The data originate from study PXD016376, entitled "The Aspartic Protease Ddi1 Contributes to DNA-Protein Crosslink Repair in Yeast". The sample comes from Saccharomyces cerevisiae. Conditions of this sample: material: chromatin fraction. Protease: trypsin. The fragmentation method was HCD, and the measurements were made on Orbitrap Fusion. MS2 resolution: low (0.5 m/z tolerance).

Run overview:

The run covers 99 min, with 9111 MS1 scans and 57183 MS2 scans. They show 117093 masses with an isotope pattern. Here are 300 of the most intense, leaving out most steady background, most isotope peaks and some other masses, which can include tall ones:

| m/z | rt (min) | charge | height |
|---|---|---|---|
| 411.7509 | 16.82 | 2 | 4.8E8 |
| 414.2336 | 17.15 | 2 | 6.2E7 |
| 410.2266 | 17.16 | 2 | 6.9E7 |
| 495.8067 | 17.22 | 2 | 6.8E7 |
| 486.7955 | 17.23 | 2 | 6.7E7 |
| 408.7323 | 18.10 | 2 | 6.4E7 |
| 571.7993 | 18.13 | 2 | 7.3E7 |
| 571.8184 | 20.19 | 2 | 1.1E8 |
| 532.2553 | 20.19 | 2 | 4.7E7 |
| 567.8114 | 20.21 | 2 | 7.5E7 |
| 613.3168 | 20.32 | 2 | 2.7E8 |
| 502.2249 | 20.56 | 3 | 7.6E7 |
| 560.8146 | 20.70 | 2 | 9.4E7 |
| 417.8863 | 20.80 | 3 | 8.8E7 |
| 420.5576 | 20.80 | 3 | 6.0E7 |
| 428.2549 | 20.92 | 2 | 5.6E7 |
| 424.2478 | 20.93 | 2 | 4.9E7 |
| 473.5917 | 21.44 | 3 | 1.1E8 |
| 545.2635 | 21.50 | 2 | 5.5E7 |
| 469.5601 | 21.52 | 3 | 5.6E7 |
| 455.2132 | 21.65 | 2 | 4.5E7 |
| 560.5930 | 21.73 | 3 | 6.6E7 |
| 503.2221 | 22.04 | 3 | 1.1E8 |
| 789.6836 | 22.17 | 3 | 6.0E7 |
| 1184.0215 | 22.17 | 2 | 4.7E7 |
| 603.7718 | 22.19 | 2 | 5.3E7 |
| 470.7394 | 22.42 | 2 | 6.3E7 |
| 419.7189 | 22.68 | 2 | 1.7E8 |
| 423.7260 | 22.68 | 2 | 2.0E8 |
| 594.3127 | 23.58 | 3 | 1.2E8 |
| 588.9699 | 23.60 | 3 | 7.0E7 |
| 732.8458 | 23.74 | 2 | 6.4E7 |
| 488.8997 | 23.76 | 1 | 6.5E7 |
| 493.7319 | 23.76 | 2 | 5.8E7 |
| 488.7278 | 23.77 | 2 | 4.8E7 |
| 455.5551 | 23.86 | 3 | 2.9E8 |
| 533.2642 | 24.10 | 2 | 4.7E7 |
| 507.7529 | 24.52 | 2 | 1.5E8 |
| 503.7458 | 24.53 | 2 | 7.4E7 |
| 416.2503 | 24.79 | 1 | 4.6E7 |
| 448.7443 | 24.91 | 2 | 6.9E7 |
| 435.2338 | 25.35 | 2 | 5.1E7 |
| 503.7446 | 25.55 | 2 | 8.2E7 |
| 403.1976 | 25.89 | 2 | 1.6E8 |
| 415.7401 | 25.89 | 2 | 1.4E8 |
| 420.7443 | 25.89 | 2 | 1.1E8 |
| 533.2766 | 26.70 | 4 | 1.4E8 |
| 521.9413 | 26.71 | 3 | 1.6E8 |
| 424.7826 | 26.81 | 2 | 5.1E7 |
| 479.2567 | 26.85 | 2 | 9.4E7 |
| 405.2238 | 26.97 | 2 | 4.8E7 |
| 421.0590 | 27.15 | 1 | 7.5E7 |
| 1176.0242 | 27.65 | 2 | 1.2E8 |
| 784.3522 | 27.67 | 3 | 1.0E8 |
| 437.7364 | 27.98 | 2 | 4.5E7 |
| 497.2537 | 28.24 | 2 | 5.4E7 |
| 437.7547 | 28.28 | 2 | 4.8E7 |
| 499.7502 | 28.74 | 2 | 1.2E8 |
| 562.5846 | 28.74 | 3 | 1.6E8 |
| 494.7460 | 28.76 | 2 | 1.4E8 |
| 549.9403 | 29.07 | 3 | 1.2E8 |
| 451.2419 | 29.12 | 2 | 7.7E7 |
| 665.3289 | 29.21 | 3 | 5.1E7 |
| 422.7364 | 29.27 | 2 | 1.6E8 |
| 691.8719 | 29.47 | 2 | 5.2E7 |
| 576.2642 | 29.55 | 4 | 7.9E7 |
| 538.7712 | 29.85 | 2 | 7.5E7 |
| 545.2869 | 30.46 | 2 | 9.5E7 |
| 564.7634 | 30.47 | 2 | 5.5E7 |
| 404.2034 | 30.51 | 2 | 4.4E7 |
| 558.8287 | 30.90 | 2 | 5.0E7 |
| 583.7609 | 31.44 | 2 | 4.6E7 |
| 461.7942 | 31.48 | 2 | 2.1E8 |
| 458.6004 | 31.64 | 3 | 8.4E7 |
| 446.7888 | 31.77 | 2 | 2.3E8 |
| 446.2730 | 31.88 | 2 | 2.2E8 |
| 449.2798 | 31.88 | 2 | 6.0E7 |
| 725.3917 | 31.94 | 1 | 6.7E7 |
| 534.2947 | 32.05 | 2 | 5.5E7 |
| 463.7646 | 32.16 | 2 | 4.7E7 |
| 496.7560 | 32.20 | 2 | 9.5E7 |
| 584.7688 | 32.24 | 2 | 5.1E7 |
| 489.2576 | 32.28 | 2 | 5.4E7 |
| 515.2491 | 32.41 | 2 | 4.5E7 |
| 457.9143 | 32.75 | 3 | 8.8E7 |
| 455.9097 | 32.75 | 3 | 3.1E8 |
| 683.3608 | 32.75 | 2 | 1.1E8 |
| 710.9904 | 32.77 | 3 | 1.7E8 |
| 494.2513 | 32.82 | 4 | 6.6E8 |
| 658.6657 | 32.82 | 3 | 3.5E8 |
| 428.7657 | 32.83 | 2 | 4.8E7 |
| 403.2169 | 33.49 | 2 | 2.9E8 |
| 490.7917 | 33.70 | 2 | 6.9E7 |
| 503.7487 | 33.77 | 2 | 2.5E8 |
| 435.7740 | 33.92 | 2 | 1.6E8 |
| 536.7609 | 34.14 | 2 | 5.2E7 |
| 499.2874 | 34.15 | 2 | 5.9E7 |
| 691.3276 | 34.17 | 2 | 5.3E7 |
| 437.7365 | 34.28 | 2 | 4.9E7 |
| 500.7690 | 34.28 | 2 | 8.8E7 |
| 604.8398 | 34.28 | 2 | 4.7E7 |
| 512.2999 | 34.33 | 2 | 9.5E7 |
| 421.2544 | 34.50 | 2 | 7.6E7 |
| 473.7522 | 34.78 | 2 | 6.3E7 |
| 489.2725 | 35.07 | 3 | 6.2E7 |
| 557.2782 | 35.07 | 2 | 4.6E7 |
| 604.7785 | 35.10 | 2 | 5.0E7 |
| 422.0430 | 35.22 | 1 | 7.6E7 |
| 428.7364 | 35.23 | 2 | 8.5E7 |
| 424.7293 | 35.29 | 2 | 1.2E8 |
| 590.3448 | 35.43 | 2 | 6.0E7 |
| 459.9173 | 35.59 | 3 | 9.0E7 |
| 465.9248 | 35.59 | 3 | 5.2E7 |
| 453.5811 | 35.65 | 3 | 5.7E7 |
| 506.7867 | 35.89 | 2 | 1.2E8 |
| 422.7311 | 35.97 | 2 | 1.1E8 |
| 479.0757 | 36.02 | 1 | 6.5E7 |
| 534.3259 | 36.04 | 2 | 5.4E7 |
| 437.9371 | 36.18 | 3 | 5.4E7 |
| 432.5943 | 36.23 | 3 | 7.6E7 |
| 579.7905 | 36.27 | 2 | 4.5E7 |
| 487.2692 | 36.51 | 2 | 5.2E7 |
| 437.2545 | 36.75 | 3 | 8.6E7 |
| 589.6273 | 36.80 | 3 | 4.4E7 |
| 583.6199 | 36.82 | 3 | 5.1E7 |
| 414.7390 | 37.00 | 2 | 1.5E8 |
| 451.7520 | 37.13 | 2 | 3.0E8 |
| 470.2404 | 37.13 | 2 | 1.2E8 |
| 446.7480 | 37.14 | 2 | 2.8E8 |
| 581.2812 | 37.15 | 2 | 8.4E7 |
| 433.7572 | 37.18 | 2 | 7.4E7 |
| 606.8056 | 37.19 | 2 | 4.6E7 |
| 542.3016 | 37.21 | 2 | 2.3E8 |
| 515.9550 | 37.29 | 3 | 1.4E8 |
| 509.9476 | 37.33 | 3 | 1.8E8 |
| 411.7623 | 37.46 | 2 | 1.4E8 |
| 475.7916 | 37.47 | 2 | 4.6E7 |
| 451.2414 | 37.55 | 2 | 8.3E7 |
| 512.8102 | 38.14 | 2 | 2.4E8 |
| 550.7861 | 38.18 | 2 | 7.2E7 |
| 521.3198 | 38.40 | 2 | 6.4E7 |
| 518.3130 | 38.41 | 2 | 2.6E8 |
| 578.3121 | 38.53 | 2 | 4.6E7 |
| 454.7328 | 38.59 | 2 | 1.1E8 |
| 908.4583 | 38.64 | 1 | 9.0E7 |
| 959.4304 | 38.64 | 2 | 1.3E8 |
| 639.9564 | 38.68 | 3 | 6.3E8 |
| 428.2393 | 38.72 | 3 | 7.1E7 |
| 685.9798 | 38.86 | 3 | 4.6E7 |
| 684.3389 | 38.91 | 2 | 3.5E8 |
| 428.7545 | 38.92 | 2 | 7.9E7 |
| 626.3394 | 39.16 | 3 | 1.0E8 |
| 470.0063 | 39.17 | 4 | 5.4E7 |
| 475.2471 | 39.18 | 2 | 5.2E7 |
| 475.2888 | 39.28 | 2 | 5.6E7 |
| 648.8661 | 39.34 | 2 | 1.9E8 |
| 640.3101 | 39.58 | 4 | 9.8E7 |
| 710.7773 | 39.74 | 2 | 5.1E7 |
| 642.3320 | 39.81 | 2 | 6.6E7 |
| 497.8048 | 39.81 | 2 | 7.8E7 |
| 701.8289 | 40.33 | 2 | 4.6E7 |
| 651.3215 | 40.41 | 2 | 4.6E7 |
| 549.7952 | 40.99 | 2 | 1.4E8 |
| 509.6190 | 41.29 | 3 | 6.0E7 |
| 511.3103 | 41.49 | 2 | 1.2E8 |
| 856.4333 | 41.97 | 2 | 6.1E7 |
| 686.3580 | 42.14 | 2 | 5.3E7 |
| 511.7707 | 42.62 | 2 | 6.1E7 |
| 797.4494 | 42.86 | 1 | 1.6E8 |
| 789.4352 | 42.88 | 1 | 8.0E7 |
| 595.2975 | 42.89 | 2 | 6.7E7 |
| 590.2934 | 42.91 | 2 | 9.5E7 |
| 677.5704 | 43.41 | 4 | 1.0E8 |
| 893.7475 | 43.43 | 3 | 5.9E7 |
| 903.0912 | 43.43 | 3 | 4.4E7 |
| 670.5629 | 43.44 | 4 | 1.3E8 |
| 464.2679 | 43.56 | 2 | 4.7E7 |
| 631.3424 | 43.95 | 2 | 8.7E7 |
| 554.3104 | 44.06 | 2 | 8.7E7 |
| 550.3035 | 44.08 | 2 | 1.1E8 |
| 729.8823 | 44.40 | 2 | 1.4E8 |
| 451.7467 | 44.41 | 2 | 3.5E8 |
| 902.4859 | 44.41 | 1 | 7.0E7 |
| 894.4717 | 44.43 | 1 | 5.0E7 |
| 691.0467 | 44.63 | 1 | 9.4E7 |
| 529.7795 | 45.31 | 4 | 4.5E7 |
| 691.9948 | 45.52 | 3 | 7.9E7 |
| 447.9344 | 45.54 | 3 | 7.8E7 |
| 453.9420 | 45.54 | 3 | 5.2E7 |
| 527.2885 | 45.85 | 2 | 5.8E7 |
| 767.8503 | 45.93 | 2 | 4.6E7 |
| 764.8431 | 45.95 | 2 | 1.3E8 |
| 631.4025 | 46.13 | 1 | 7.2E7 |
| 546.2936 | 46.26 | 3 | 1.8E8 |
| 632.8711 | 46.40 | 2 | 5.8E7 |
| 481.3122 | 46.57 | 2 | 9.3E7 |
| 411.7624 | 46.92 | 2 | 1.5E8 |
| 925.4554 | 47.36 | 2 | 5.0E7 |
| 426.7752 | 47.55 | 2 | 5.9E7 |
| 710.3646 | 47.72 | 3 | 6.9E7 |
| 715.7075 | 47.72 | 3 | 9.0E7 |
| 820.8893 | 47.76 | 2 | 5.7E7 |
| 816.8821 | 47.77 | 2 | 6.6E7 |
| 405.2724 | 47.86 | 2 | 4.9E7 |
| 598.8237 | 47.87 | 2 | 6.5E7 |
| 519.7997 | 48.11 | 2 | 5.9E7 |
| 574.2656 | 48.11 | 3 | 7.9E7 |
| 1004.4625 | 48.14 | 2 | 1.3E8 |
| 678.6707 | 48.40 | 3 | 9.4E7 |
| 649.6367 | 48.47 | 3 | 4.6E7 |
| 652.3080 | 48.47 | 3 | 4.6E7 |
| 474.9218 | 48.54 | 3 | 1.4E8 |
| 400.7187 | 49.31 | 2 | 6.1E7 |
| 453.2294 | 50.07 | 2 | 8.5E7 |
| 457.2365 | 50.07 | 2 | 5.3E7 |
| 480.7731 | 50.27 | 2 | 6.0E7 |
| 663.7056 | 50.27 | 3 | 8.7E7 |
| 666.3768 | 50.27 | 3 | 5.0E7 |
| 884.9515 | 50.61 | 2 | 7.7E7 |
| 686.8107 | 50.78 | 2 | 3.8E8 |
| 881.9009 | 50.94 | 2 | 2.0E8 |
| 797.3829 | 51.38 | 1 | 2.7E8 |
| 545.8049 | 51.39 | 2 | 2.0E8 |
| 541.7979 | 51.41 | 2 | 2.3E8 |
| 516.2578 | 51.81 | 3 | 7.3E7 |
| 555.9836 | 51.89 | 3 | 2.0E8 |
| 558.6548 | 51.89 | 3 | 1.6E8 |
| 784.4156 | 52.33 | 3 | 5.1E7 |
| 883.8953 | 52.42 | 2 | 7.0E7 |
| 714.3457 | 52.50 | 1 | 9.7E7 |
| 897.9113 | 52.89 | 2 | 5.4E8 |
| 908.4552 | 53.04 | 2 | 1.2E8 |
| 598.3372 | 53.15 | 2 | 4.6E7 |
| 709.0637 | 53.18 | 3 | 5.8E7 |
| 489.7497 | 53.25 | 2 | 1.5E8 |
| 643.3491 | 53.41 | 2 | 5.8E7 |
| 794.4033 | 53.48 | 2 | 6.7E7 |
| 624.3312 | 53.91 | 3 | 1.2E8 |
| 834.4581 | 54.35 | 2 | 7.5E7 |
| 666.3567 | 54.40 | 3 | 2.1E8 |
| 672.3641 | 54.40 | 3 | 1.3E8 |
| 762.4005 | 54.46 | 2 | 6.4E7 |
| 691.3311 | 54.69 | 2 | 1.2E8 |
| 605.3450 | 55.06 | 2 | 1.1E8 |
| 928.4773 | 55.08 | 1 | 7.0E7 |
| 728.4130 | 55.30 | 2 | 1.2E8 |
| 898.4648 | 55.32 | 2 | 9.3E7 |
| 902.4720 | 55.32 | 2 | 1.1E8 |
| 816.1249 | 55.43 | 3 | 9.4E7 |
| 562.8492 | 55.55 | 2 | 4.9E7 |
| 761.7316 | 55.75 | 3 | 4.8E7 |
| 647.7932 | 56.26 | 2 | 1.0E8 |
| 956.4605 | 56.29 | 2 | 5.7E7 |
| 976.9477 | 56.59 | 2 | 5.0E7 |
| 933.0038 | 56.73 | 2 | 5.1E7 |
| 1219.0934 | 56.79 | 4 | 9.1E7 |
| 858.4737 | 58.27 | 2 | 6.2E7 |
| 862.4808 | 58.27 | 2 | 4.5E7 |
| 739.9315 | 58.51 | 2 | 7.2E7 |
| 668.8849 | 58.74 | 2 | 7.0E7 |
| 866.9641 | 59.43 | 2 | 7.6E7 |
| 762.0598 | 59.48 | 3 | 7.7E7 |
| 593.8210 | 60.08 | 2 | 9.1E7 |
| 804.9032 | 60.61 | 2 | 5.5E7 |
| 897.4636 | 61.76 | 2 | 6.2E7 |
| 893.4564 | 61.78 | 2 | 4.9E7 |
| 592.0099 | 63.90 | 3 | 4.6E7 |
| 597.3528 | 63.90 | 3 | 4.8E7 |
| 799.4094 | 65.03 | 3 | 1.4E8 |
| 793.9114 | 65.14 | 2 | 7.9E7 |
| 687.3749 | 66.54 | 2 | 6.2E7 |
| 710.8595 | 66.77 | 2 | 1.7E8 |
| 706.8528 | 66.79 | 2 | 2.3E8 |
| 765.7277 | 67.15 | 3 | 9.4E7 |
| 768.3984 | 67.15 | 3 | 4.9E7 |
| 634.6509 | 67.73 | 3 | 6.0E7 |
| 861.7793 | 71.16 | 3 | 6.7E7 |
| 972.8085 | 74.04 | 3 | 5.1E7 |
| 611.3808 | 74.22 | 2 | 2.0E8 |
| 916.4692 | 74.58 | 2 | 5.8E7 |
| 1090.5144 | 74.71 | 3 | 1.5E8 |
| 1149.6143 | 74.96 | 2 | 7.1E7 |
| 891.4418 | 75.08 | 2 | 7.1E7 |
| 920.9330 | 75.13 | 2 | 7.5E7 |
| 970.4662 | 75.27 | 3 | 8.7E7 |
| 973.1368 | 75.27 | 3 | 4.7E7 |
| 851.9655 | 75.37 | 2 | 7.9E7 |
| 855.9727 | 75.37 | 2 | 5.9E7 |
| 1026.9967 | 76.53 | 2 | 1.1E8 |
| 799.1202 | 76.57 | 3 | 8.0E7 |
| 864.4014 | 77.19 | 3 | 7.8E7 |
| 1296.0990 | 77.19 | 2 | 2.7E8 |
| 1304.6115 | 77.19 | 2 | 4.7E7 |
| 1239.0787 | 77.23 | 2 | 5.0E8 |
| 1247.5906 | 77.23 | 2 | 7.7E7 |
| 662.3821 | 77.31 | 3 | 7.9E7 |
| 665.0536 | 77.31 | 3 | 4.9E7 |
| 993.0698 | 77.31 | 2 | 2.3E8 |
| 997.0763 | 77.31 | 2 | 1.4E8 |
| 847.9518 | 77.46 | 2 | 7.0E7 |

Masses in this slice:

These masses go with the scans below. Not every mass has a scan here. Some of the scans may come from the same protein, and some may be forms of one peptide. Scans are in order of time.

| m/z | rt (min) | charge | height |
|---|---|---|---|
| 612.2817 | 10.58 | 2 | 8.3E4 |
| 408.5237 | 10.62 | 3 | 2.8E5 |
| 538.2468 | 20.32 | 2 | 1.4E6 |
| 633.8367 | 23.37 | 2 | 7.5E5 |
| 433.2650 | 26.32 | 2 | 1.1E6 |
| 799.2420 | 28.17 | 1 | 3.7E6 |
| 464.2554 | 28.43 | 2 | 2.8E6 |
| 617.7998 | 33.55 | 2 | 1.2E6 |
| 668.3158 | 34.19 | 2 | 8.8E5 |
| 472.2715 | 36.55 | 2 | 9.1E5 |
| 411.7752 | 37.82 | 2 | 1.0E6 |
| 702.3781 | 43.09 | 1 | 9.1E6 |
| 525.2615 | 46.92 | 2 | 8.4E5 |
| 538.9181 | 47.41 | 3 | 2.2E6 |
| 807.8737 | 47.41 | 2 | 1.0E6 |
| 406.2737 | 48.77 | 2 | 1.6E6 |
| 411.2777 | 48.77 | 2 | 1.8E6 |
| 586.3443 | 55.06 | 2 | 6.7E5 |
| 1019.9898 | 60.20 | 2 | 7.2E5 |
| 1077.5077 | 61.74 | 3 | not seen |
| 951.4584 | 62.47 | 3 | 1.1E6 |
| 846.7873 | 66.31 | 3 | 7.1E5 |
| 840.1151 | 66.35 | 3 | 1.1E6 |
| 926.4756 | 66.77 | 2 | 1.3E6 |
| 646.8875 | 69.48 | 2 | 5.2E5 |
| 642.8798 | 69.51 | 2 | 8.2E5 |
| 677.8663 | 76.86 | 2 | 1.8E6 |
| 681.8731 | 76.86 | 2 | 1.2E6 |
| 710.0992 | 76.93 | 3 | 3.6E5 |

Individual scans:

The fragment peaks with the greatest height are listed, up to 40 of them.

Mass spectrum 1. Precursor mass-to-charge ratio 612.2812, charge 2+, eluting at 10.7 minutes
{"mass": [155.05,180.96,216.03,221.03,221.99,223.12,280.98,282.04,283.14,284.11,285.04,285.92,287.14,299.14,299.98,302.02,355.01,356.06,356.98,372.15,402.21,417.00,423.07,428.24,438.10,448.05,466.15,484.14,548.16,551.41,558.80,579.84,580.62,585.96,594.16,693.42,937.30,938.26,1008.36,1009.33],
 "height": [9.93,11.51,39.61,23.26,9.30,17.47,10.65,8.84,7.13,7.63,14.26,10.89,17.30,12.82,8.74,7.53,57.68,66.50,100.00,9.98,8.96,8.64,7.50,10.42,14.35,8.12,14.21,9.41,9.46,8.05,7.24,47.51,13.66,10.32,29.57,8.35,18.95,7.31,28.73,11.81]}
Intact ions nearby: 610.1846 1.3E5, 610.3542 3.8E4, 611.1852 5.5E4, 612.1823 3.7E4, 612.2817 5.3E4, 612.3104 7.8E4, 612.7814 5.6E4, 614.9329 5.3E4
Peaks accounted for:
  155.05 y1
  216.03 b2
  287.14 b3
  402.21 b4
  423.07 y3
  693.42 y6
  937.30 y8
  1008.36 y9
  1009.33 y9 M+1
Likeliest peptide: SQADEAAQHMK(+8) (confidence 99%)
Source protein: SAGA complex/transcription factor TFIID complex subunit TAF6 (TAF6, P53040)

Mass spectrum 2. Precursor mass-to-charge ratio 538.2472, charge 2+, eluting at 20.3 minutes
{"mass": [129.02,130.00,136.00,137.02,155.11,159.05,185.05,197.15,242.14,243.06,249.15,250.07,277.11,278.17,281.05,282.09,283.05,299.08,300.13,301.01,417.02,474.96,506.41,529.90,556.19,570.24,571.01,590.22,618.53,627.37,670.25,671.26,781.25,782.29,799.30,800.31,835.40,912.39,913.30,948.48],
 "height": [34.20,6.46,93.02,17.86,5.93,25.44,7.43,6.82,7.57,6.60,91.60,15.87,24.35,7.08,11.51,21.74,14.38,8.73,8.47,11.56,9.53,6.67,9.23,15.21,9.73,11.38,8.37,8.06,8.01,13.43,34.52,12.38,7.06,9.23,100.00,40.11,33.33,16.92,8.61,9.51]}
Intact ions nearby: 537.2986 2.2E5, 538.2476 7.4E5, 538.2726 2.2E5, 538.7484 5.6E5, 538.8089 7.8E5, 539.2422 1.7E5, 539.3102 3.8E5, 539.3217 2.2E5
Peaks accounted for:
  185.05 y1
  249.15 a2
  277.11 b2
  282.09 y2
  556.19 y4
  670.25 y5
  671.26 y5 M+1
  781.25 y6-H2O
  782.29 y6-NH3
  799.30 y6
  800.31 y6 M+1
  912.39 y7
  913.30 y7 M+1
Likeliest peptide: YLENC(cam)NPR(+10) (confidence 99%)
Source protein: Dolichol-phosphate mannosyltransferase (DPM1, P14020)

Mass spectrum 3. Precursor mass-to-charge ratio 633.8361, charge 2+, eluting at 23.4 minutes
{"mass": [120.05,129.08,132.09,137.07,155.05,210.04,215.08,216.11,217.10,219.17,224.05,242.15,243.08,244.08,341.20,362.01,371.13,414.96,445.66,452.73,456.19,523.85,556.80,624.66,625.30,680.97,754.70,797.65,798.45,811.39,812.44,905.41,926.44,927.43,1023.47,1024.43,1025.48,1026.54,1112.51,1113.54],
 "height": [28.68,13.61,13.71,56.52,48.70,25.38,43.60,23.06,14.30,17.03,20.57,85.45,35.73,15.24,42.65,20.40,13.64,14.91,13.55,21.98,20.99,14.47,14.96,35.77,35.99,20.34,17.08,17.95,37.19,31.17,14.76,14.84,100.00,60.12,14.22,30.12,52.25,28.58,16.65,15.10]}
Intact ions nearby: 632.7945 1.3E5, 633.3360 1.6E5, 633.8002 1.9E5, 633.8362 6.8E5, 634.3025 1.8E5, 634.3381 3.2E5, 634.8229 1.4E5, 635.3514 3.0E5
Peaks accounted for:
  137.07 y1-H2O
  155.05 y1
  224.05 y2-H2O
  242.15 y2
  341.20 y3
  456.19 y4
  556.80 b10²⁺
  625.30 precursor-H2O²⁺
  811.39 b7
  812.44 b7 M+1
  926.44 b8
  927.43 b8 M+1
  1025.48 b9
  1026.54 b9 M+1
  1112.51 b10
Likeliest peptide: R(+10)DVLTTDDVSK(+8) (confidence 75%)
Source protein: SAGA complex/transcription factor TFIID complex subunit TAF6 (TAF6, P53040), if the peptide is right

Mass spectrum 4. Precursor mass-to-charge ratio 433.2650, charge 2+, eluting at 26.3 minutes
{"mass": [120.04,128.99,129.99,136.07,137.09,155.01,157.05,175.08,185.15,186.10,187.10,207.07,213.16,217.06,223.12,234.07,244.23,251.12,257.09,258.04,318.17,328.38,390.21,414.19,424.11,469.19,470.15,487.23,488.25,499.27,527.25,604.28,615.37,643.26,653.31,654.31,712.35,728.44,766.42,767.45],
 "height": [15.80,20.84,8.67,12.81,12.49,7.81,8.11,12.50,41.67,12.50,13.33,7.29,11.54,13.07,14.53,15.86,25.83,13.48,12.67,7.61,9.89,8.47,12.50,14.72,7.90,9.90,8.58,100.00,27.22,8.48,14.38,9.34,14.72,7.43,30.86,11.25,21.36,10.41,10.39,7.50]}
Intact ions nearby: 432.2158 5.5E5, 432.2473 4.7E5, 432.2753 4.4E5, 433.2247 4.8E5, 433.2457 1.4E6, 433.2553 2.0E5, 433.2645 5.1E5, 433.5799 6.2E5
Peaks accounted for:
  155.01 y1
  185.15 a2
  213.16 b2
  424.11 precursor-H2O²⁺
  469.19 b5
  653.31 y6
  654.31 y6 M+1
  766.42 y7
Likeliest peptide: VLANALEK(+8) (confidence 95%)
Source protein: Inositol hexakisphosphate and diphosphoinositol-pentakisphosphate kinase (VIP1, Q06685)

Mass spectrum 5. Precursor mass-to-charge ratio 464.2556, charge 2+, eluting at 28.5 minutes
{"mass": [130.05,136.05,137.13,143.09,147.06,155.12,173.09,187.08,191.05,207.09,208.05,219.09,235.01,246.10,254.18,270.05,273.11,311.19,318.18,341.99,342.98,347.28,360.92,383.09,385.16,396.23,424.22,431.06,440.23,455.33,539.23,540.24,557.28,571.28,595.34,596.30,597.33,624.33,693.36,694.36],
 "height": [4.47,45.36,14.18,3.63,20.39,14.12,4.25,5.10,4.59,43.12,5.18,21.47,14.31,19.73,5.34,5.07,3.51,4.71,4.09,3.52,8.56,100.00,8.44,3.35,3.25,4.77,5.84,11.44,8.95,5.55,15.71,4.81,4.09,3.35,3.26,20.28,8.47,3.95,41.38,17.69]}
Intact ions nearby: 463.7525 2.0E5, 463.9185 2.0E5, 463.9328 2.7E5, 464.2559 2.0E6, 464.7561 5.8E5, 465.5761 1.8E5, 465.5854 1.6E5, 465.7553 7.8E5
Peaks accounted for:
  155.12 y1
  207.09 a2
  235.01 b2
  347.28 y7²⁺
  440.23 y4
  455.33 precursor-H2O²⁺
  539.23 y5
  540.24 y5 M+1
  596.30 y6
  597.33 y6 M+1
  693.36 y7
  694.36 y7 M+1
Likeliest peptide: YAPGVGIDK(+8) (confidence 99%)
Source protein: Dolichol-phosphate mannosyltransferase (DPM1, P14020)

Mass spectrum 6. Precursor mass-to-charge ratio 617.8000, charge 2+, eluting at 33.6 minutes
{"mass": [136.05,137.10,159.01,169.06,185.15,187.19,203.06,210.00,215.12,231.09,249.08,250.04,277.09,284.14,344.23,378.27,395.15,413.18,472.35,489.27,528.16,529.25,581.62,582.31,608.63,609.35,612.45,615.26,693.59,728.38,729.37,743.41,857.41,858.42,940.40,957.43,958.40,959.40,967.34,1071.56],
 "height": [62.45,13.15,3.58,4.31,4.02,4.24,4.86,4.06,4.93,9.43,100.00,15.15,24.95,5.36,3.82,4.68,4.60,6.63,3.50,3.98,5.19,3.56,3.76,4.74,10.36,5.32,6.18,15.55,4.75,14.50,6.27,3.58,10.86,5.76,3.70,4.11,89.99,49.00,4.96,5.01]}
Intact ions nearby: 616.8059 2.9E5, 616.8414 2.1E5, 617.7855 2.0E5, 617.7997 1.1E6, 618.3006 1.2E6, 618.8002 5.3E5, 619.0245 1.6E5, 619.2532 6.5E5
Peaks accounted for:
  249.08 a2
  277.09 b2
  284.14 y2
  378.27 b3
  395.15 y3-H2O
  413.18 y3
  489.27 b4-H2O
  528.16 y4
  608.63 precursor-H2O²⁺
  615.26 y5
  728.38 y6
  729.37 y6 M+1
  857.41 y7
  858.42 y7 M+1
  940.40 y8-H2O
  958.40 y8
  959.40 y8 M+1
  1071.56 y9
Likeliest peptide: YITELSDEEK(+8) (confidence 99%)
Source protein: Inositol hexakisphosphate and diphosphoinositol-pentakisphosphate kinase (VIP1, Q06685)

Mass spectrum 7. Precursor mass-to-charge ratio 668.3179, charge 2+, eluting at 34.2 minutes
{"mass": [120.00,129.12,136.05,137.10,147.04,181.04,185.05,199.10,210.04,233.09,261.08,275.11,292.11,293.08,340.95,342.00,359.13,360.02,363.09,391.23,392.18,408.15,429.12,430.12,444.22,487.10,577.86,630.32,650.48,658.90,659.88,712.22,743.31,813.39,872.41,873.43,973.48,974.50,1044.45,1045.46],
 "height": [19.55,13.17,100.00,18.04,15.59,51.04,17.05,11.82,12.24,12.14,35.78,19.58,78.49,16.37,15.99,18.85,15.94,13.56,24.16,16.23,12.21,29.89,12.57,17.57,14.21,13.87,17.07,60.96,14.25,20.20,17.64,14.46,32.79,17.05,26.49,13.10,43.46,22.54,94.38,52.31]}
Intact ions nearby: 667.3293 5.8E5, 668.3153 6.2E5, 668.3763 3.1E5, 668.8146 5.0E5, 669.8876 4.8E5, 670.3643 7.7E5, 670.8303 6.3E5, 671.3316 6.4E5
Peaks accounted for:
  185.05 y1
  275.11 b2-NH3
  292.11 b2
  363.09 b3
  444.22 y3
  577.86 y10-H2O²⁺
  630.32 y5
  743.31 y6
  872.41 y7
  873.43 y7 M+1
  973.48 y8
  974.50 y8 M+1
  1044.45 y9
  1045.46 y9 M+1
Likeliest peptide: YQATELGEQMR(+10) (confidence 99%)
Source protein: Inositol hexakisphosphate and diphosphoinositol-pentakisphosphate kinase (VIP1, Q06685)

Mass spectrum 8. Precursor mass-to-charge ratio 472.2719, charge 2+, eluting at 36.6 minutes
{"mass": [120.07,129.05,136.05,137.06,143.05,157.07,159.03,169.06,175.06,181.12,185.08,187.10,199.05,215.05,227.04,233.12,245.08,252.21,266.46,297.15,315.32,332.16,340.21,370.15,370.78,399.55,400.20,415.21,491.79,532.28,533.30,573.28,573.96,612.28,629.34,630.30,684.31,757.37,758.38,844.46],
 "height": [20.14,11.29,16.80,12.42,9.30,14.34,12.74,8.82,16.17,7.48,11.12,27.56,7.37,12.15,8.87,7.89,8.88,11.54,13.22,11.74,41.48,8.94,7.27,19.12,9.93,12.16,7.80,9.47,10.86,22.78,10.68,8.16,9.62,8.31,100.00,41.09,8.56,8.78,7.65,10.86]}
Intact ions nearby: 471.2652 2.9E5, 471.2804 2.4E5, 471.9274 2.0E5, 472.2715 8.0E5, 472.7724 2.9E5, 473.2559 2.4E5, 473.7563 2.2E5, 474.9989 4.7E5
Peaks accounted for:
  120.07 imm(F)
  157.07 y1-H2O
  159.03 a2
  169.06 b2-H2O
  175.06 y1
  187.10 b2
  297.15 b3-H2O
  315.32 y5²⁺
  532.28 y4
  533.30 y4 M+1
  629.34 y5
  630.30 y5 M+1
  757.37 y6
  844.46 y7
Likeliest peptide: VSQPPFIR (confidence 99%)
Source protein: SAGA complex/transcription factor TFIID complex subunit TAF6 (TAF6, P53040)

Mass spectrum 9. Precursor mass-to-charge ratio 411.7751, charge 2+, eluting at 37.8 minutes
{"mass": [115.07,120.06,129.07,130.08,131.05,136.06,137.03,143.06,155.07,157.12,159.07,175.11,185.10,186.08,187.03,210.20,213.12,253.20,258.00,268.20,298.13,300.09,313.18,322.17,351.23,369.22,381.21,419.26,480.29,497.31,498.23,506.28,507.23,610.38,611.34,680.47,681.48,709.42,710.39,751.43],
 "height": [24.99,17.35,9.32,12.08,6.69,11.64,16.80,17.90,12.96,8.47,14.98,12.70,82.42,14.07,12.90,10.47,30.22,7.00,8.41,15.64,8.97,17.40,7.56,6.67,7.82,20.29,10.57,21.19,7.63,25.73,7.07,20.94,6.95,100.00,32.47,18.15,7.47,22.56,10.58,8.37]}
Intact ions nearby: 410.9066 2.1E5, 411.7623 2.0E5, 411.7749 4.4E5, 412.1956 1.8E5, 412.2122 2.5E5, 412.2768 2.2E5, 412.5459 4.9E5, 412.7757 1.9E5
Peaks accounted for:
  185.10 y1 or a2
  213.12 b2
  298.13 y2 or a3
  351.23 y3-H2O
  369.22 y3
  480.29 y4-NH3
  497.31 y4
  498.23 y4 M+1
  610.38 y5
  611.34 y5 M+1
  709.42 y6
  710.39 y6 M+1
Likeliest peptide: IVLQALR(+10) (confidence 99%)
Source protein: Inositol hexakisphosphate and diphosphoinositol-pentakisphosphate kinase (VIP1, Q06685)

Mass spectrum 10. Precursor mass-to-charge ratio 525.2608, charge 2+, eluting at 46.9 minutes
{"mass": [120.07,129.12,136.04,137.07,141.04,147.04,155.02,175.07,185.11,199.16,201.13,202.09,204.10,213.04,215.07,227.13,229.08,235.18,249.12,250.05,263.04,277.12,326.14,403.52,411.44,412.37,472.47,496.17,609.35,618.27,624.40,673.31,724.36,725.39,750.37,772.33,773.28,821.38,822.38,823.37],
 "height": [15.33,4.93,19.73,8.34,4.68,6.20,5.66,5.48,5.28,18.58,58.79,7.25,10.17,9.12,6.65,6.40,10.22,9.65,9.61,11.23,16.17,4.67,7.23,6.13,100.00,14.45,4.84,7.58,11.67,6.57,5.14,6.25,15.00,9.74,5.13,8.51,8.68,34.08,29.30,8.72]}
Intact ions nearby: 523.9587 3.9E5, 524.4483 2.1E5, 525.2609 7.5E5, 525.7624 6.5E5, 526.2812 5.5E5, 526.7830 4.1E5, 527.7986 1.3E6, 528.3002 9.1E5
Peaks accounted for:
  129.12 y1-H2O
  136.04 imm(Y)
  147.04 y1
  201.13 a2
  204.10 y2
  229.08 b2
  249.12 y4²⁺
  326.14 b3
  411.44 y7²⁺
  496.17 y4
  609.35 y5
  724.36 y6
  821.38 y7
Likeliest peptide: DLPDLYEGK (confidence 99%)
Source protein: SAGA complex/transcription factor TFIID complex subunit TAF6 (TAF6, P53040)

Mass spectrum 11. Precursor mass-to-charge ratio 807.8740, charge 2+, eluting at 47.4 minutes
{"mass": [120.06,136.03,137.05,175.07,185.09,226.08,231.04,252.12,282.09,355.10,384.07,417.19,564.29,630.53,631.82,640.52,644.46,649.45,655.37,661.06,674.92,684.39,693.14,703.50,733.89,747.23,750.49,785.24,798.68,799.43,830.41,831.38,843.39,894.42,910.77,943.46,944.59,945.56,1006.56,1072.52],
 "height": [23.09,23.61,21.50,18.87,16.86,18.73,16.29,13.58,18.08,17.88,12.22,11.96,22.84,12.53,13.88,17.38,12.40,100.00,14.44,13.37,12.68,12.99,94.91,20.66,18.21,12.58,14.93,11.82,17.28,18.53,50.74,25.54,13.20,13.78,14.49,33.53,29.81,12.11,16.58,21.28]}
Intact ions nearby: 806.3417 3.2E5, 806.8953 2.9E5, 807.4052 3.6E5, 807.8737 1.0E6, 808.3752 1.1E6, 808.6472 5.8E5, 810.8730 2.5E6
Peaks accounted for:
  120.06 imm(F)
  175.07 y1
  231.04 b2
  417.19 y3
  564.29 y4
  649.45 y10²⁺
  693.14 y11²⁺ or y5
  750.49 y12²⁺
  785.24 b7
  798.68 precursor-H2O²⁺
  830.41 y6
  831.38 y6 M+1
  894.42 a8
  943.46 y7
  1072.52 y8
Likeliest peptide: DDSPQEIHEFLER (confidence 99%)
Source protein: SAGA complex/transcription factor TFIID complex subunit TAF6 (TAF6, P53040)

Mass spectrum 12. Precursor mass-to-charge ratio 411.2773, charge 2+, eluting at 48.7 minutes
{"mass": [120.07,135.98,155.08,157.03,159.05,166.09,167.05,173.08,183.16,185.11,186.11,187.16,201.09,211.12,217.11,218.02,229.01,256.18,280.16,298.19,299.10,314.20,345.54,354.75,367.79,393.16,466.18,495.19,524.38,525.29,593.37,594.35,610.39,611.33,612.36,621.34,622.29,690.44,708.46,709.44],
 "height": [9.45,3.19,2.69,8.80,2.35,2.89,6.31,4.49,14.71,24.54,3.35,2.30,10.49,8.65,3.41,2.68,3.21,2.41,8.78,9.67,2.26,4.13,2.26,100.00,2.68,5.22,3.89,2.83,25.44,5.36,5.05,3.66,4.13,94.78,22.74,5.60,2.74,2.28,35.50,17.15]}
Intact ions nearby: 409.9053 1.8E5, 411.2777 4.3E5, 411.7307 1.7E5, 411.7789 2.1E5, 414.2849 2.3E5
Peaks accounted for:
  167.05 y1-H2O
  183.16 a2
  185.11 y1
  211.12 b2
  280.16 b3-H2O or y2-H2O
  298.19 b3 or y2
  354.75 y6²⁺
  524.38 y4
  525.29 y4 M+1
  593.37 y5-H2O
  611.33 y5
  612.36 y5 M+1
  690.44 y6-H2O
  708.46 y6
  709.44 y6 M+1
Likeliest peptide: LPSLLLR(+10) (confidence 90%); IPSILLR(+10) (confidence 5%)
Source protein: Choline kinase (CKI1, P20485) (or a close relative)

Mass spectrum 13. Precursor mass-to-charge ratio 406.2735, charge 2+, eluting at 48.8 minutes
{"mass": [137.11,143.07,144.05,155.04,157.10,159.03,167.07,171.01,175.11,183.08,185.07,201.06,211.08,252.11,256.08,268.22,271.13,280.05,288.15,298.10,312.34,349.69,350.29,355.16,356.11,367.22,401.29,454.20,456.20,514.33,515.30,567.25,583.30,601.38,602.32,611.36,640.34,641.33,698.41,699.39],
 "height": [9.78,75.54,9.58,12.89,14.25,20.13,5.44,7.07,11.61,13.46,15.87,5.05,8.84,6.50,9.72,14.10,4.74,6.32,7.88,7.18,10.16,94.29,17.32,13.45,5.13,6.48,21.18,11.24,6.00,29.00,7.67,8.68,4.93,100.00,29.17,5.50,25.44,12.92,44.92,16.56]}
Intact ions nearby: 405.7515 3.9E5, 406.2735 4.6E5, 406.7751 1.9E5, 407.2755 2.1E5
Relative to scan 12, the neutral mass is about 10.01 Da lighter. Recurring here: scan 12's b2. Shifted by that mass, divided by the ion's charge: scan 12's y1 to 175.11, y4 to 514.33, y5 to 601.38, y6 to 698.41, y6²⁺ to 349.69.
Peaks accounted for:
  157.10 y1-H2O
  175.11 y1
  183.08 a2
  211.08 b2
  271.13 y2-NH3
  280.05 b3-H2O
  288.15 y2
  298.10 b3
  349.69 y6²⁺
  401.29 y3
  514.33 y4
  515.30 y4 M+1
  583.30 y5-H2O
  601.38 y5
  602.32 y5 M+1
  698.41 y6
  699.39 y6 M+1
Likeliest peptide: LPSLLLR (confidence 95%)
Source protein: Choline kinase (CKI1, P20485) (or a close relative)

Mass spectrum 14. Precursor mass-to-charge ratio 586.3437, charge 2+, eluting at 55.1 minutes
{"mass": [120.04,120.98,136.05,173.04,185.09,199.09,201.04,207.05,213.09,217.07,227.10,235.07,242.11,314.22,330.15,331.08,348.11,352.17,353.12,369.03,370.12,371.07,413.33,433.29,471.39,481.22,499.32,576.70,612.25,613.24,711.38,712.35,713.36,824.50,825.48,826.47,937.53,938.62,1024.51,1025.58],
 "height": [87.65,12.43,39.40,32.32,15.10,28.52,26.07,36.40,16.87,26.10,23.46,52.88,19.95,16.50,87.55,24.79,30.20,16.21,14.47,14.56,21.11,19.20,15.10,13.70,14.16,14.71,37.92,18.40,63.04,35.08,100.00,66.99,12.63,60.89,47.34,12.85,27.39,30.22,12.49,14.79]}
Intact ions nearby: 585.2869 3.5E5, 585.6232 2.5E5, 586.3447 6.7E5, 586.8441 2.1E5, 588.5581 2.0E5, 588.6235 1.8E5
Peaks accounted for:
  207.05 a2
  217.07 b2-H2O
  235.07 b2
  242.11 y2
  330.15 b3-H2O
  348.11 b3
  352.17 y3-H2O
  370.12 y3
  433.29 a4
  481.22 y4-H2O
  499.32 y4
  612.25 y5
  711.38 y6
  824.50 y7
  937.53 y8
  1024.51 y9
Likeliest peptide: FSLLVIEQSK(+8) (confidence 99%)
Source protein: Phosphatidylinositol transfer protein CSR1 (CSR1, Q06705)

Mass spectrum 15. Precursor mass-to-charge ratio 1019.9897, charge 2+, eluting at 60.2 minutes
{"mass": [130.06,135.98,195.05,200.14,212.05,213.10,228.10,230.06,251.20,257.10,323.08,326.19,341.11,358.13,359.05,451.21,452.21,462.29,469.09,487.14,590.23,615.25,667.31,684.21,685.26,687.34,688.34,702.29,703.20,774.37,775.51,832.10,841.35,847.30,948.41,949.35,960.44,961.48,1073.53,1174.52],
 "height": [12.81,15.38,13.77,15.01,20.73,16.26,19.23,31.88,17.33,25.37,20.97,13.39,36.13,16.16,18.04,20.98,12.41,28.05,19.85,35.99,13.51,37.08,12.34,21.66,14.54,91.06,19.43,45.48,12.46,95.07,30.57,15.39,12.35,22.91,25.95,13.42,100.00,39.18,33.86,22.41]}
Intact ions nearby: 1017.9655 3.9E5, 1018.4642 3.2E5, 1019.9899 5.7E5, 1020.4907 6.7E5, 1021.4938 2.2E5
Peaks accounted for:
  130.06 b1
  135.98 imm(Y)
  228.10 y2-H2O
  341.11 b3-H2O
  359.05 b3
  462.29 y4
  469.09 b4-H2O
  487.14 b4
  590.23 y5
  615.25 b5
  684.21 b6-H2O
  687.34 y6
  688.34 y6 M+1
  702.29 b6
  703.20 b6 M+1
  774.37 y7
  775.51 y7 M+1
  832.10 y14-H2O²⁺
  841.35 y14²⁺
  847.30 b7-H2O
  948.41 b8-H2O
  960.44 y8
  961.48 y8 M+1
  1073.53 y9
  1174.52 y10
Likeliest peptide: (ac)-STQQQSYTIWSPQDTVK (confidence 99%)
Source protein: SAGA complex/transcription factor TFIID complex subunit TAF6 (TAF6, P53040)

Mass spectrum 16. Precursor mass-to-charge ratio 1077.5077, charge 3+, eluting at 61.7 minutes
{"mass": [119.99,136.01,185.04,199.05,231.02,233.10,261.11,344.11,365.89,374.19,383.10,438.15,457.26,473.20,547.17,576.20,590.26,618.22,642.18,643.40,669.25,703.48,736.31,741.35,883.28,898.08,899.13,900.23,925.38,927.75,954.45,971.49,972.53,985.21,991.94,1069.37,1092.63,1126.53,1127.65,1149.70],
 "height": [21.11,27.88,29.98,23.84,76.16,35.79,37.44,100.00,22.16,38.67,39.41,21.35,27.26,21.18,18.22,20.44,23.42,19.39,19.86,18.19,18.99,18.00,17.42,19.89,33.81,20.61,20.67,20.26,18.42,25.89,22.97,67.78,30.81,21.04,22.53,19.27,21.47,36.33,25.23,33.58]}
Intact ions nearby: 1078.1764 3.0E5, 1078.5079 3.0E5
Peaks accounted for:
  119.99 imm(F)
  136.01 imm(Y)
  185.04 y1
  231.02 b2
  344.11 b3
  457.26 b4
  618.22 y5
  703.48 b6
  741.35 y13²⁺
  883.28 y7
  899.13 y16²⁺
  925.38 y25³⁺
  927.75 y17²⁺
  954.45 y8
  985.21 y18²⁺
  1092.63 y20²⁺
  1149.70 y21²⁺
Likeliest peptide: TELIFVDDNSQDGSVEEVDALAHQGYNVR(+10) (confidence 99%)
Source protein: Dolichol-phosphate mannosyltransferase (DPM1, P14020)

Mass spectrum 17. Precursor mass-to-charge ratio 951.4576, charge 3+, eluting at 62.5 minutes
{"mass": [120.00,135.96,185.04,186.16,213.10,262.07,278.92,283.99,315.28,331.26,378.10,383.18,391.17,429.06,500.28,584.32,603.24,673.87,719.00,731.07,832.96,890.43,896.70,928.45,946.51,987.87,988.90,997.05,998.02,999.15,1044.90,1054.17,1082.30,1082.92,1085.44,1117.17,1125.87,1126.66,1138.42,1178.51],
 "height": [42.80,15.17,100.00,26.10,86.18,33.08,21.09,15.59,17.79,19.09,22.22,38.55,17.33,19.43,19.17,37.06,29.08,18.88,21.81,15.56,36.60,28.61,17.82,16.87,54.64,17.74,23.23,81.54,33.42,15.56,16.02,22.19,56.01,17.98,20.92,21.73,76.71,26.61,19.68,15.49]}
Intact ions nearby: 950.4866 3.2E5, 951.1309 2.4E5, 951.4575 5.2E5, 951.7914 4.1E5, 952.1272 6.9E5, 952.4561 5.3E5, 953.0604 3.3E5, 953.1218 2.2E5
Peaks accounted for:
  120.00 imm(F)
  185.04 y1
  213.10 b2
  383.18 y3
  584.32 y5
  603.24 b5
  719.00 y12²⁺
  928.45 y8
  946.51 y16²⁺
  987.87 y17-H2O²⁺
  997.05 y17²⁺
  1044.90 y18-NH3²⁺ or y18-H2O²⁺
  1082.30 y19²⁺
  1125.87 y20²⁺
  1178.51 y10
Likeliest peptide: LVFNESGITLDNIEEHLNDDSNPTR(+10) (confidence 90%)
Source protein: SAGA complex/transcription factor TFIID complex subunit TAF6 (TAF6, P53040)

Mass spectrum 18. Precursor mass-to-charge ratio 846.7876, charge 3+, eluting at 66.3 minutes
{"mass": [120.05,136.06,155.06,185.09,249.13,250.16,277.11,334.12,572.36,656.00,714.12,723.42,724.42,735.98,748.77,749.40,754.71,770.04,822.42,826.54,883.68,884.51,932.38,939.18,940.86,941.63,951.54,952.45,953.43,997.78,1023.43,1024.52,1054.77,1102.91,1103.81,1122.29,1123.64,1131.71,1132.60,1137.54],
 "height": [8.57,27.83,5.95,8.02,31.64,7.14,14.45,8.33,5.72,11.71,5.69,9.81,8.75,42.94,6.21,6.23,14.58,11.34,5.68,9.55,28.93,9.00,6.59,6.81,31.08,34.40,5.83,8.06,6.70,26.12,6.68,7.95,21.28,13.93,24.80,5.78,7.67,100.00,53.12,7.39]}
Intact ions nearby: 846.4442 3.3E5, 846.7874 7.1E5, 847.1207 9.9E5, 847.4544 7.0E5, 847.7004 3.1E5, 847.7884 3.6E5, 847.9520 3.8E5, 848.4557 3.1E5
Peaks accounted for:
  136.06 imm(Y)
  185.09 y1
  249.13 a2
  277.11 b2
  334.12 b3
  656.00 y10²⁺
  723.42 y6
  735.98 y18³⁺
  754.71 y19³⁺
  770.04 y12²⁺
  826.54 y13²⁺
  883.68 y14²⁺
  940.86 y15²⁺
  997.78 y16²⁺
  1054.77 y17²⁺
  1102.91 y18²⁺
  1131.71 y19²⁺
Likeliest peptide: IYGPNIDNIIDR(+10)EYELQILAR(+10) (confidence 99%)
Source protein: Choline kinase (CKI1, P20485)

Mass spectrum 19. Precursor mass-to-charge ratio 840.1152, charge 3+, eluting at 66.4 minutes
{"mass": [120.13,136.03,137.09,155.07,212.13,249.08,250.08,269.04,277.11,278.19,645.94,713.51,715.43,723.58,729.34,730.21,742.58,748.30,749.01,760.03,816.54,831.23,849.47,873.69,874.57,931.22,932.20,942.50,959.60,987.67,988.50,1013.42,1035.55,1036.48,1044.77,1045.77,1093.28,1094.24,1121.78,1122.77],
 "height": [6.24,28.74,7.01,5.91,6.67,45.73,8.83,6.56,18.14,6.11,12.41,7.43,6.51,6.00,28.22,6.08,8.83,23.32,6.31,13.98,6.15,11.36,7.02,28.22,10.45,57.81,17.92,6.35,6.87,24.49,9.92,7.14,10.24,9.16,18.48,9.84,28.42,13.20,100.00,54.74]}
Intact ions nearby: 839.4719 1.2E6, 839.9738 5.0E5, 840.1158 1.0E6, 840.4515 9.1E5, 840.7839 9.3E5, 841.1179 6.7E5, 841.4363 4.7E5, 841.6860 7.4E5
Compared with scan 18, the neutral mass is about 20.02 Da lighter. The peaks in common include that scan's b2. Shifted by that mass, divided by the ion's charge: scan 18's y10²⁺ to 645.94, y12²⁺ to 760.03, y13²⁺ to 816.54, y14²⁺ to 873.69, y15²⁺ to 931.22.
Peaks accounted for:
  136.03 imm(Y)
  249.08 a2
  277.11 b2
  645.94 y10²⁺
  713.51 y6
  729.34 y18³⁺
  748.30 y19³⁺ or b13-H2O²⁺
  760.03 y12²⁺
  816.54 y13²⁺
  873.69 y14²⁺
  931.22 y15²⁺
  987.67 y16²⁺
  1035.55 y17-H2O²⁺
  1044.77 y17²⁺
  1093.28 y18²⁺
  1121.78 y19²⁺
Likeliest peptide: IYGPNIDNIIDREYELQILAR (confidence 99%)
Source protein: Choline kinase (CKI1, P20485)

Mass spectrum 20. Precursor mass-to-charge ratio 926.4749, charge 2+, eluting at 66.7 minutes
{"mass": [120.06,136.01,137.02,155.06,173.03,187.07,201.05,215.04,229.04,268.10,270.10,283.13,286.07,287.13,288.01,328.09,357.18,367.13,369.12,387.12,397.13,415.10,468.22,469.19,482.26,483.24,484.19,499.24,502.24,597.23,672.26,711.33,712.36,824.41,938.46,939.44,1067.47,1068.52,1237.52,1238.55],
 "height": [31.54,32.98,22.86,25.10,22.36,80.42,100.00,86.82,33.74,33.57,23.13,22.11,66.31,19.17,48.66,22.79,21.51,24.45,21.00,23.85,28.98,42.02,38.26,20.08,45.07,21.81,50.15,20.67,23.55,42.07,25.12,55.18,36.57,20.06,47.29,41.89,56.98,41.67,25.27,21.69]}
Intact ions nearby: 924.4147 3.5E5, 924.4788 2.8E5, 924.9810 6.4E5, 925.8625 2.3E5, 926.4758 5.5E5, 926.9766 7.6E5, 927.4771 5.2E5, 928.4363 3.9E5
Peaks accounted for:
  155.06 y1
  187.07 a2
  215.04 b2
  268.10 y2 or b3-H2O
  286.07 b3
  367.13 y3
  387.12 a4
  397.13 b4-H2O
  415.10 b4
  482.26 y4
  484.19 b5-H2O
  502.24 b5
  597.23 y5
  672.26 b7
  711.33 y6
  824.41 y7
  938.46 y8
  1067.47 y9
  1068.52 y9 M+1
  1237.52 y11 or b12-H2O
Likeliest peptide: DVAESLGLENINDDVLK(+8) (confidence 99%)
Source protein: SAGA complex/transcription factor TFIID complex subunit TAF6 (TAF6, P53040)

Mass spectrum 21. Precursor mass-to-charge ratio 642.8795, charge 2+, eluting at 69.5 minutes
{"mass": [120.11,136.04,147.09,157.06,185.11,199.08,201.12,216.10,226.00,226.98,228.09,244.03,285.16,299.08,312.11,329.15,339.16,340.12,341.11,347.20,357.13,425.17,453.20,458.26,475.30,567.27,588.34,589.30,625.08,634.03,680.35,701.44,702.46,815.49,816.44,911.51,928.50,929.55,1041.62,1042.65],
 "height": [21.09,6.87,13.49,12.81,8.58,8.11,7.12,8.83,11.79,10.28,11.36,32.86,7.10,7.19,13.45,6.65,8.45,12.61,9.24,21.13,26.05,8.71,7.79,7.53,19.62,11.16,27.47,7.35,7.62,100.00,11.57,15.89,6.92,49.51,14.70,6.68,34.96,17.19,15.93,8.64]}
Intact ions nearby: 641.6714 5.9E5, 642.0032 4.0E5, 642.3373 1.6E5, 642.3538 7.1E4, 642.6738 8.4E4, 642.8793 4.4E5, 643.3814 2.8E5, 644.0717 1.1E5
Peaks accounted for:
  147.09 y1
  216.10 a2
  226.00 b2-H2O
  244.03 b2
  339.16 b3-H2O
  340.12 b3-NH3
  347.20 y3
  357.13 b3
  453.20 b4-NH3
  458.26 y4-NH3
  475.30 y4
  567.27 b5-NH3
  588.34 y5
  589.30 y5 M+1
  634.03 precursor-H2O²⁺
  680.35 b6-NH3
  701.44 y6
  702.46 y6 M+1
  815.49 y7
  816.44 y7 M+1
  911.51 y8-NH3
  928.50 y8
  929.55 y8 M+1
  1041.62 y9
  1042.65 y9 M+1
Likeliest peptide: QDILNLIQSLK (confidence 99%)
Source protein: Choline kinase (CKI1, P20485)

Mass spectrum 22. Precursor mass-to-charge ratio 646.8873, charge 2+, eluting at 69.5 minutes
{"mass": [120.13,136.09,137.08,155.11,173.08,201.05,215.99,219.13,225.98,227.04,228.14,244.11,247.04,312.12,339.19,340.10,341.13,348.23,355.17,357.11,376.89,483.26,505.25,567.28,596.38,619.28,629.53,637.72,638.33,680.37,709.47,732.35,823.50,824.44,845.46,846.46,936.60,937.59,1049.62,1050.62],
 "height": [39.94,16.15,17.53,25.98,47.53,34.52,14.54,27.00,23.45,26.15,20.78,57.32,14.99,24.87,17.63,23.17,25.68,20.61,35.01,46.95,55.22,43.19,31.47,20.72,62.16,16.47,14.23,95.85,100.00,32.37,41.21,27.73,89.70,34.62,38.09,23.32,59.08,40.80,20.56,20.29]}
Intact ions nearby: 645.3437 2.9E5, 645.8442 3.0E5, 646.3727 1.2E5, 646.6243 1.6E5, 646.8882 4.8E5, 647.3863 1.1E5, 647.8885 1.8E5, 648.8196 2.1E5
Compared with scan 21, this peptide measures about 8.02 Da heavier. The peaks in common include that scan's b2 and b3. Moved by the same mass: scan 21's y1 to 155.11, y3 to 355.17, y4 to 483.26, y5 to 596.38, y6 to 709.47.
Peaks accounted for:
  137.08 y1-H2O
  155.11 y1
  215.99 a2
  225.98 b2-H2O
  227.04 b2-NH3
  244.11 b2
  339.19 b3-H2O
  340.10 b3-NH3
  355.17 y3
  357.11 b3
  483.26 y4
  567.28 b5-NH3
  596.38 y5
  638.33 precursor-H2O²⁺
  680.37 b6-NH3
  709.47 y6
  823.50 y7
  824.44 y7 M+1
  936.60 y8
  937.59 y8 M+1
  1049.62 y9
Likeliest peptide: QDILNLIQSLK(+8) (confidence 99%)
Source protein: Choline kinase (CKI1, P20485)

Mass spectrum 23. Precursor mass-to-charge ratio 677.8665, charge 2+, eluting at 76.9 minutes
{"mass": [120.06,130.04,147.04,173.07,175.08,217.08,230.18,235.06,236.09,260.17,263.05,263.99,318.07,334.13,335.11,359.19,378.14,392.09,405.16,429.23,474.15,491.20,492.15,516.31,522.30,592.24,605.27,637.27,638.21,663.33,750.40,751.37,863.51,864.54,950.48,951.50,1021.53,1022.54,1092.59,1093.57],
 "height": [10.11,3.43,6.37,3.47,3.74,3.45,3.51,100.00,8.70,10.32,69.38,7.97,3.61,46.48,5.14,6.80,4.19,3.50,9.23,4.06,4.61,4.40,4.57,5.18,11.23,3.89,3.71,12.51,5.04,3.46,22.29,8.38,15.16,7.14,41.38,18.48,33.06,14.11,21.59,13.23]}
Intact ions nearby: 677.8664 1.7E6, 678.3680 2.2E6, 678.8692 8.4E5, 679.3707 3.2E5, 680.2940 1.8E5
Peaks accounted for:
  120.06 imm(F)
  130.04 y1-NH3
  147.04 y1
  235.06 a2
  260.17 y2
  263.05 b2
  334.13 b3
  359.19 y3
  405.16 b4
  474.15 b5-H2O
  492.15 b5
  522.30 y4
  605.27 b6
  637.27 y5
  638.21 y5 M+1
  750.40 y6
  751.37 y6 M+1
  863.51 y7
  864.54 y7 M+1
  950.48 y8
  951.50 y8 M+1
  1021.53 y9
  1022.54 y9 M+1
  1092.59 y10
  1093.57 y10 M+1
Likeliest peptide: DFAASLLDYVLK (confidence 99%)
Source protein: SAGA complex/transcription factor TFIID complex subunit TAF6 (TAF6, P53040)

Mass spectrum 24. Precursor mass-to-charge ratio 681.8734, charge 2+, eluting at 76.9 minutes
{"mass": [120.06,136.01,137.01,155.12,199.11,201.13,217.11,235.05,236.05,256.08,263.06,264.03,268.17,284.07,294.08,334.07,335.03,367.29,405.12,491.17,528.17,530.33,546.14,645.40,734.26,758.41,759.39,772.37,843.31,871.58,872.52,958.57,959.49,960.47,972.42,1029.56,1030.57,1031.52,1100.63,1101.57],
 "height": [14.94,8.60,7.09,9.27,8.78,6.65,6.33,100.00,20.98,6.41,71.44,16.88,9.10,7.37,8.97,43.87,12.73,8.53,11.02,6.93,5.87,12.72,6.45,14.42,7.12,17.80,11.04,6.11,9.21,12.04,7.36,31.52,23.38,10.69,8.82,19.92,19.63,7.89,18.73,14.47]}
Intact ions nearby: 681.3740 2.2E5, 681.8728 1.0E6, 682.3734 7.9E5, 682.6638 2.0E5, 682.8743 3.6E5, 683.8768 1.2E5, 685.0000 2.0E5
Compared with scan 23, this peptide measures about 8.01 Da heavier. The peaks in common include scan 23's b2, b3 and b4. Shifted by that mass: scan 23's y1 to 155.12, y2 to 268.17, y3 to 367.29, y4 to 530.33, y5 to 645.40.
Peaks accounted for:
  120.06 imm(F)
  136.01 imm(Y)
  155.12 y1
  235.05 a2
  263.06 b2
  268.17 y2
  334.07 b3
  367.29 y3
  405.12 b4
  530.33 y4
  645.40 y5
  758.41 y6
  759.39 y6 M+1
  871.58 y7
  872.52 y7 M+1
  958.57 y8
  959.49 y8 M+1
  1029.56 y9
  1100.63 y10
  1101.57 y10 M+1
Likeliest peptide: DFAASLLDYVLK(+8) (confidence 99%)
Source protein: SAGA complex/transcription factor TFIID complex subunit TAF6 (TAF6, P53040)

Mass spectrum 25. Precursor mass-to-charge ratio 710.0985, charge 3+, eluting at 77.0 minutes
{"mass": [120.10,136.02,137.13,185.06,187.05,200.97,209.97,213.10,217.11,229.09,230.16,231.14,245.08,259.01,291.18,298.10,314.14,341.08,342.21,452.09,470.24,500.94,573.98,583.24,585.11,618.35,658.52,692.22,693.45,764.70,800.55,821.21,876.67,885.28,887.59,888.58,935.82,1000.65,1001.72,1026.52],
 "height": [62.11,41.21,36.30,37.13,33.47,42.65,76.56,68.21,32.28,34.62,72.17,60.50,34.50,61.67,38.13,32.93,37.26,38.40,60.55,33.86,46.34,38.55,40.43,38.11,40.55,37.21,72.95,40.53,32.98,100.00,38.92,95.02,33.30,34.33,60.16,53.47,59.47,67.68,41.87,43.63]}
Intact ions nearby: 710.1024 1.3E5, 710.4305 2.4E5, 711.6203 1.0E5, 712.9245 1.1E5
Peaks accounted for:
  259.01 b2
  291.18 y2
  500.94 y9²⁺
  658.52 y12²⁺
  764.70 y14²⁺
  800.55 y7
  821.21 y15²⁺
  885.28 y16²⁺
  887.59 y8
  935.82 y17²⁺
  1000.65 y9
  1001.72 y9 M+1
Likeliest peptide: EETQILVDTVISALLVLK(+8)K(+8) (confidence 99%)
Source protein: SAGA complex/transcription factor TFIID complex subunit TAF6 (TAF6, P53040)

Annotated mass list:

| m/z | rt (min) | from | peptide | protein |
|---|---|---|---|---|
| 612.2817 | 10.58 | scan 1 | SQADEAAQHMK(+8) | TAF6 |
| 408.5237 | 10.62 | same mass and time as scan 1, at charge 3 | SQADEAAQHMK(+8) | TAF6 |
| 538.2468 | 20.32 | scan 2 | YLENC(cam)NPR(+10) | DPM1 |
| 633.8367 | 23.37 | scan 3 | R(+10)DVLTTDDVSK(+8) (uncertain) | TAF6, if the peptide is right |
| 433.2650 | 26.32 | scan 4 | VLANALEK(+8) | VIP1 |
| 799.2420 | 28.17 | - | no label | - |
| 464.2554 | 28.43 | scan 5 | YAPGVGIDK(+8) | DPM1 |
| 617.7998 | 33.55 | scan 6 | YITELSDEEK(+8) | VIP1 |
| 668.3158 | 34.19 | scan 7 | YQATELGEQMR(+10) | VIP1 |
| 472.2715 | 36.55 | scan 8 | VSQPPFIR | TAF6 |
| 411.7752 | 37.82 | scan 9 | IVLQALR(+10) | VIP1 |
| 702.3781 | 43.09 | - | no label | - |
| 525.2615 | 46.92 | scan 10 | DLPDLYEGK | TAF6 |
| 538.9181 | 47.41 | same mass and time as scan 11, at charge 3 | DDSPQEIHEFLER | TAF6 |
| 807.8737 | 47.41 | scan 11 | DDSPQEIHEFLER | TAF6 |
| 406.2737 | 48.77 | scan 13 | LPSLLLR | CKI1 (or a close relative) |
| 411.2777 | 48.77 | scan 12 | LPSLLLR(+10) | CKI1 (or a close relative) |
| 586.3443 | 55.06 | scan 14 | FSLLVIEQSK(+8) | CSR1 |
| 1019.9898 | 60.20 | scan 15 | (ac)-STQQQSYTIWSPQDTVK | TAF6 |
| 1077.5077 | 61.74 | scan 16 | TELIFVDDNSQDGSVEEVDALAHQGYNVR(+10) | DPM1 |
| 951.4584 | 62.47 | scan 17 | LVFNESGITLDNIEEHLNDDSNPTR(+10) | TAF6 |
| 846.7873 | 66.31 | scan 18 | IYGPNIDNIIDR(+10)EYELQILAR(+10) | CKI1 |
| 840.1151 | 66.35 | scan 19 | IYGPNIDNIIDREYELQILAR | CKI1 |
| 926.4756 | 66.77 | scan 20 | DVAESLGLENINDDVLK(+8) | TAF6 |
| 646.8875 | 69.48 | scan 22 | QDILNLIQSLK(+8) | CKI1 |
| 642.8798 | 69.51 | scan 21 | QDILNLIQSLK | CKI1 |
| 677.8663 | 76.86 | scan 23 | DFAASLLDYVLK | TAF6 |
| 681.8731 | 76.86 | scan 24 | DFAASLLDYVLK(+8) | TAF6 |
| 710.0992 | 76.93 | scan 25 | EETQILVDTVISALLVLK(+8)K(+8) | TAF6 |

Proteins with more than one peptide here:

- Scans 1, 8, 10, 11, 15, 17, 20, 23, 24 and 25: 9 peptides of SAGA complex/transcription factor TFIID complex subunit TAF6 (TAF6, P53040). These scans cover residues 2-35, 159-166, 238-248, 330-342, 348-359, 418-442 and 448-475 of its 516 residues. Scan 3 may belong here too.
- Scans 2, 5 and 16: 3 peptides of Dolichol-phosphate mannosyltransferase (DPM1, P14020). These scans cover residues 37-65, 123-131 and 168-175 of its 267 residues.
- Scans 4, 6, 7 and 9: 4 peptides of Inositol hexakisphosphate and diphosphoinositol-pentakisphosphate kinase (VIP1, Q06685). These scans cover residues 448-457, 587-593, 608-615 and 655-665 of its 1146 residues.
- Scans 12, 13, 18, 19, 21 and 22: 3 peptides of Choline kinase (CKI1, P20485). These scans cover residues 121-131 and 169-196 of its 582 residues. 1 of the peptides could also come from a close relative.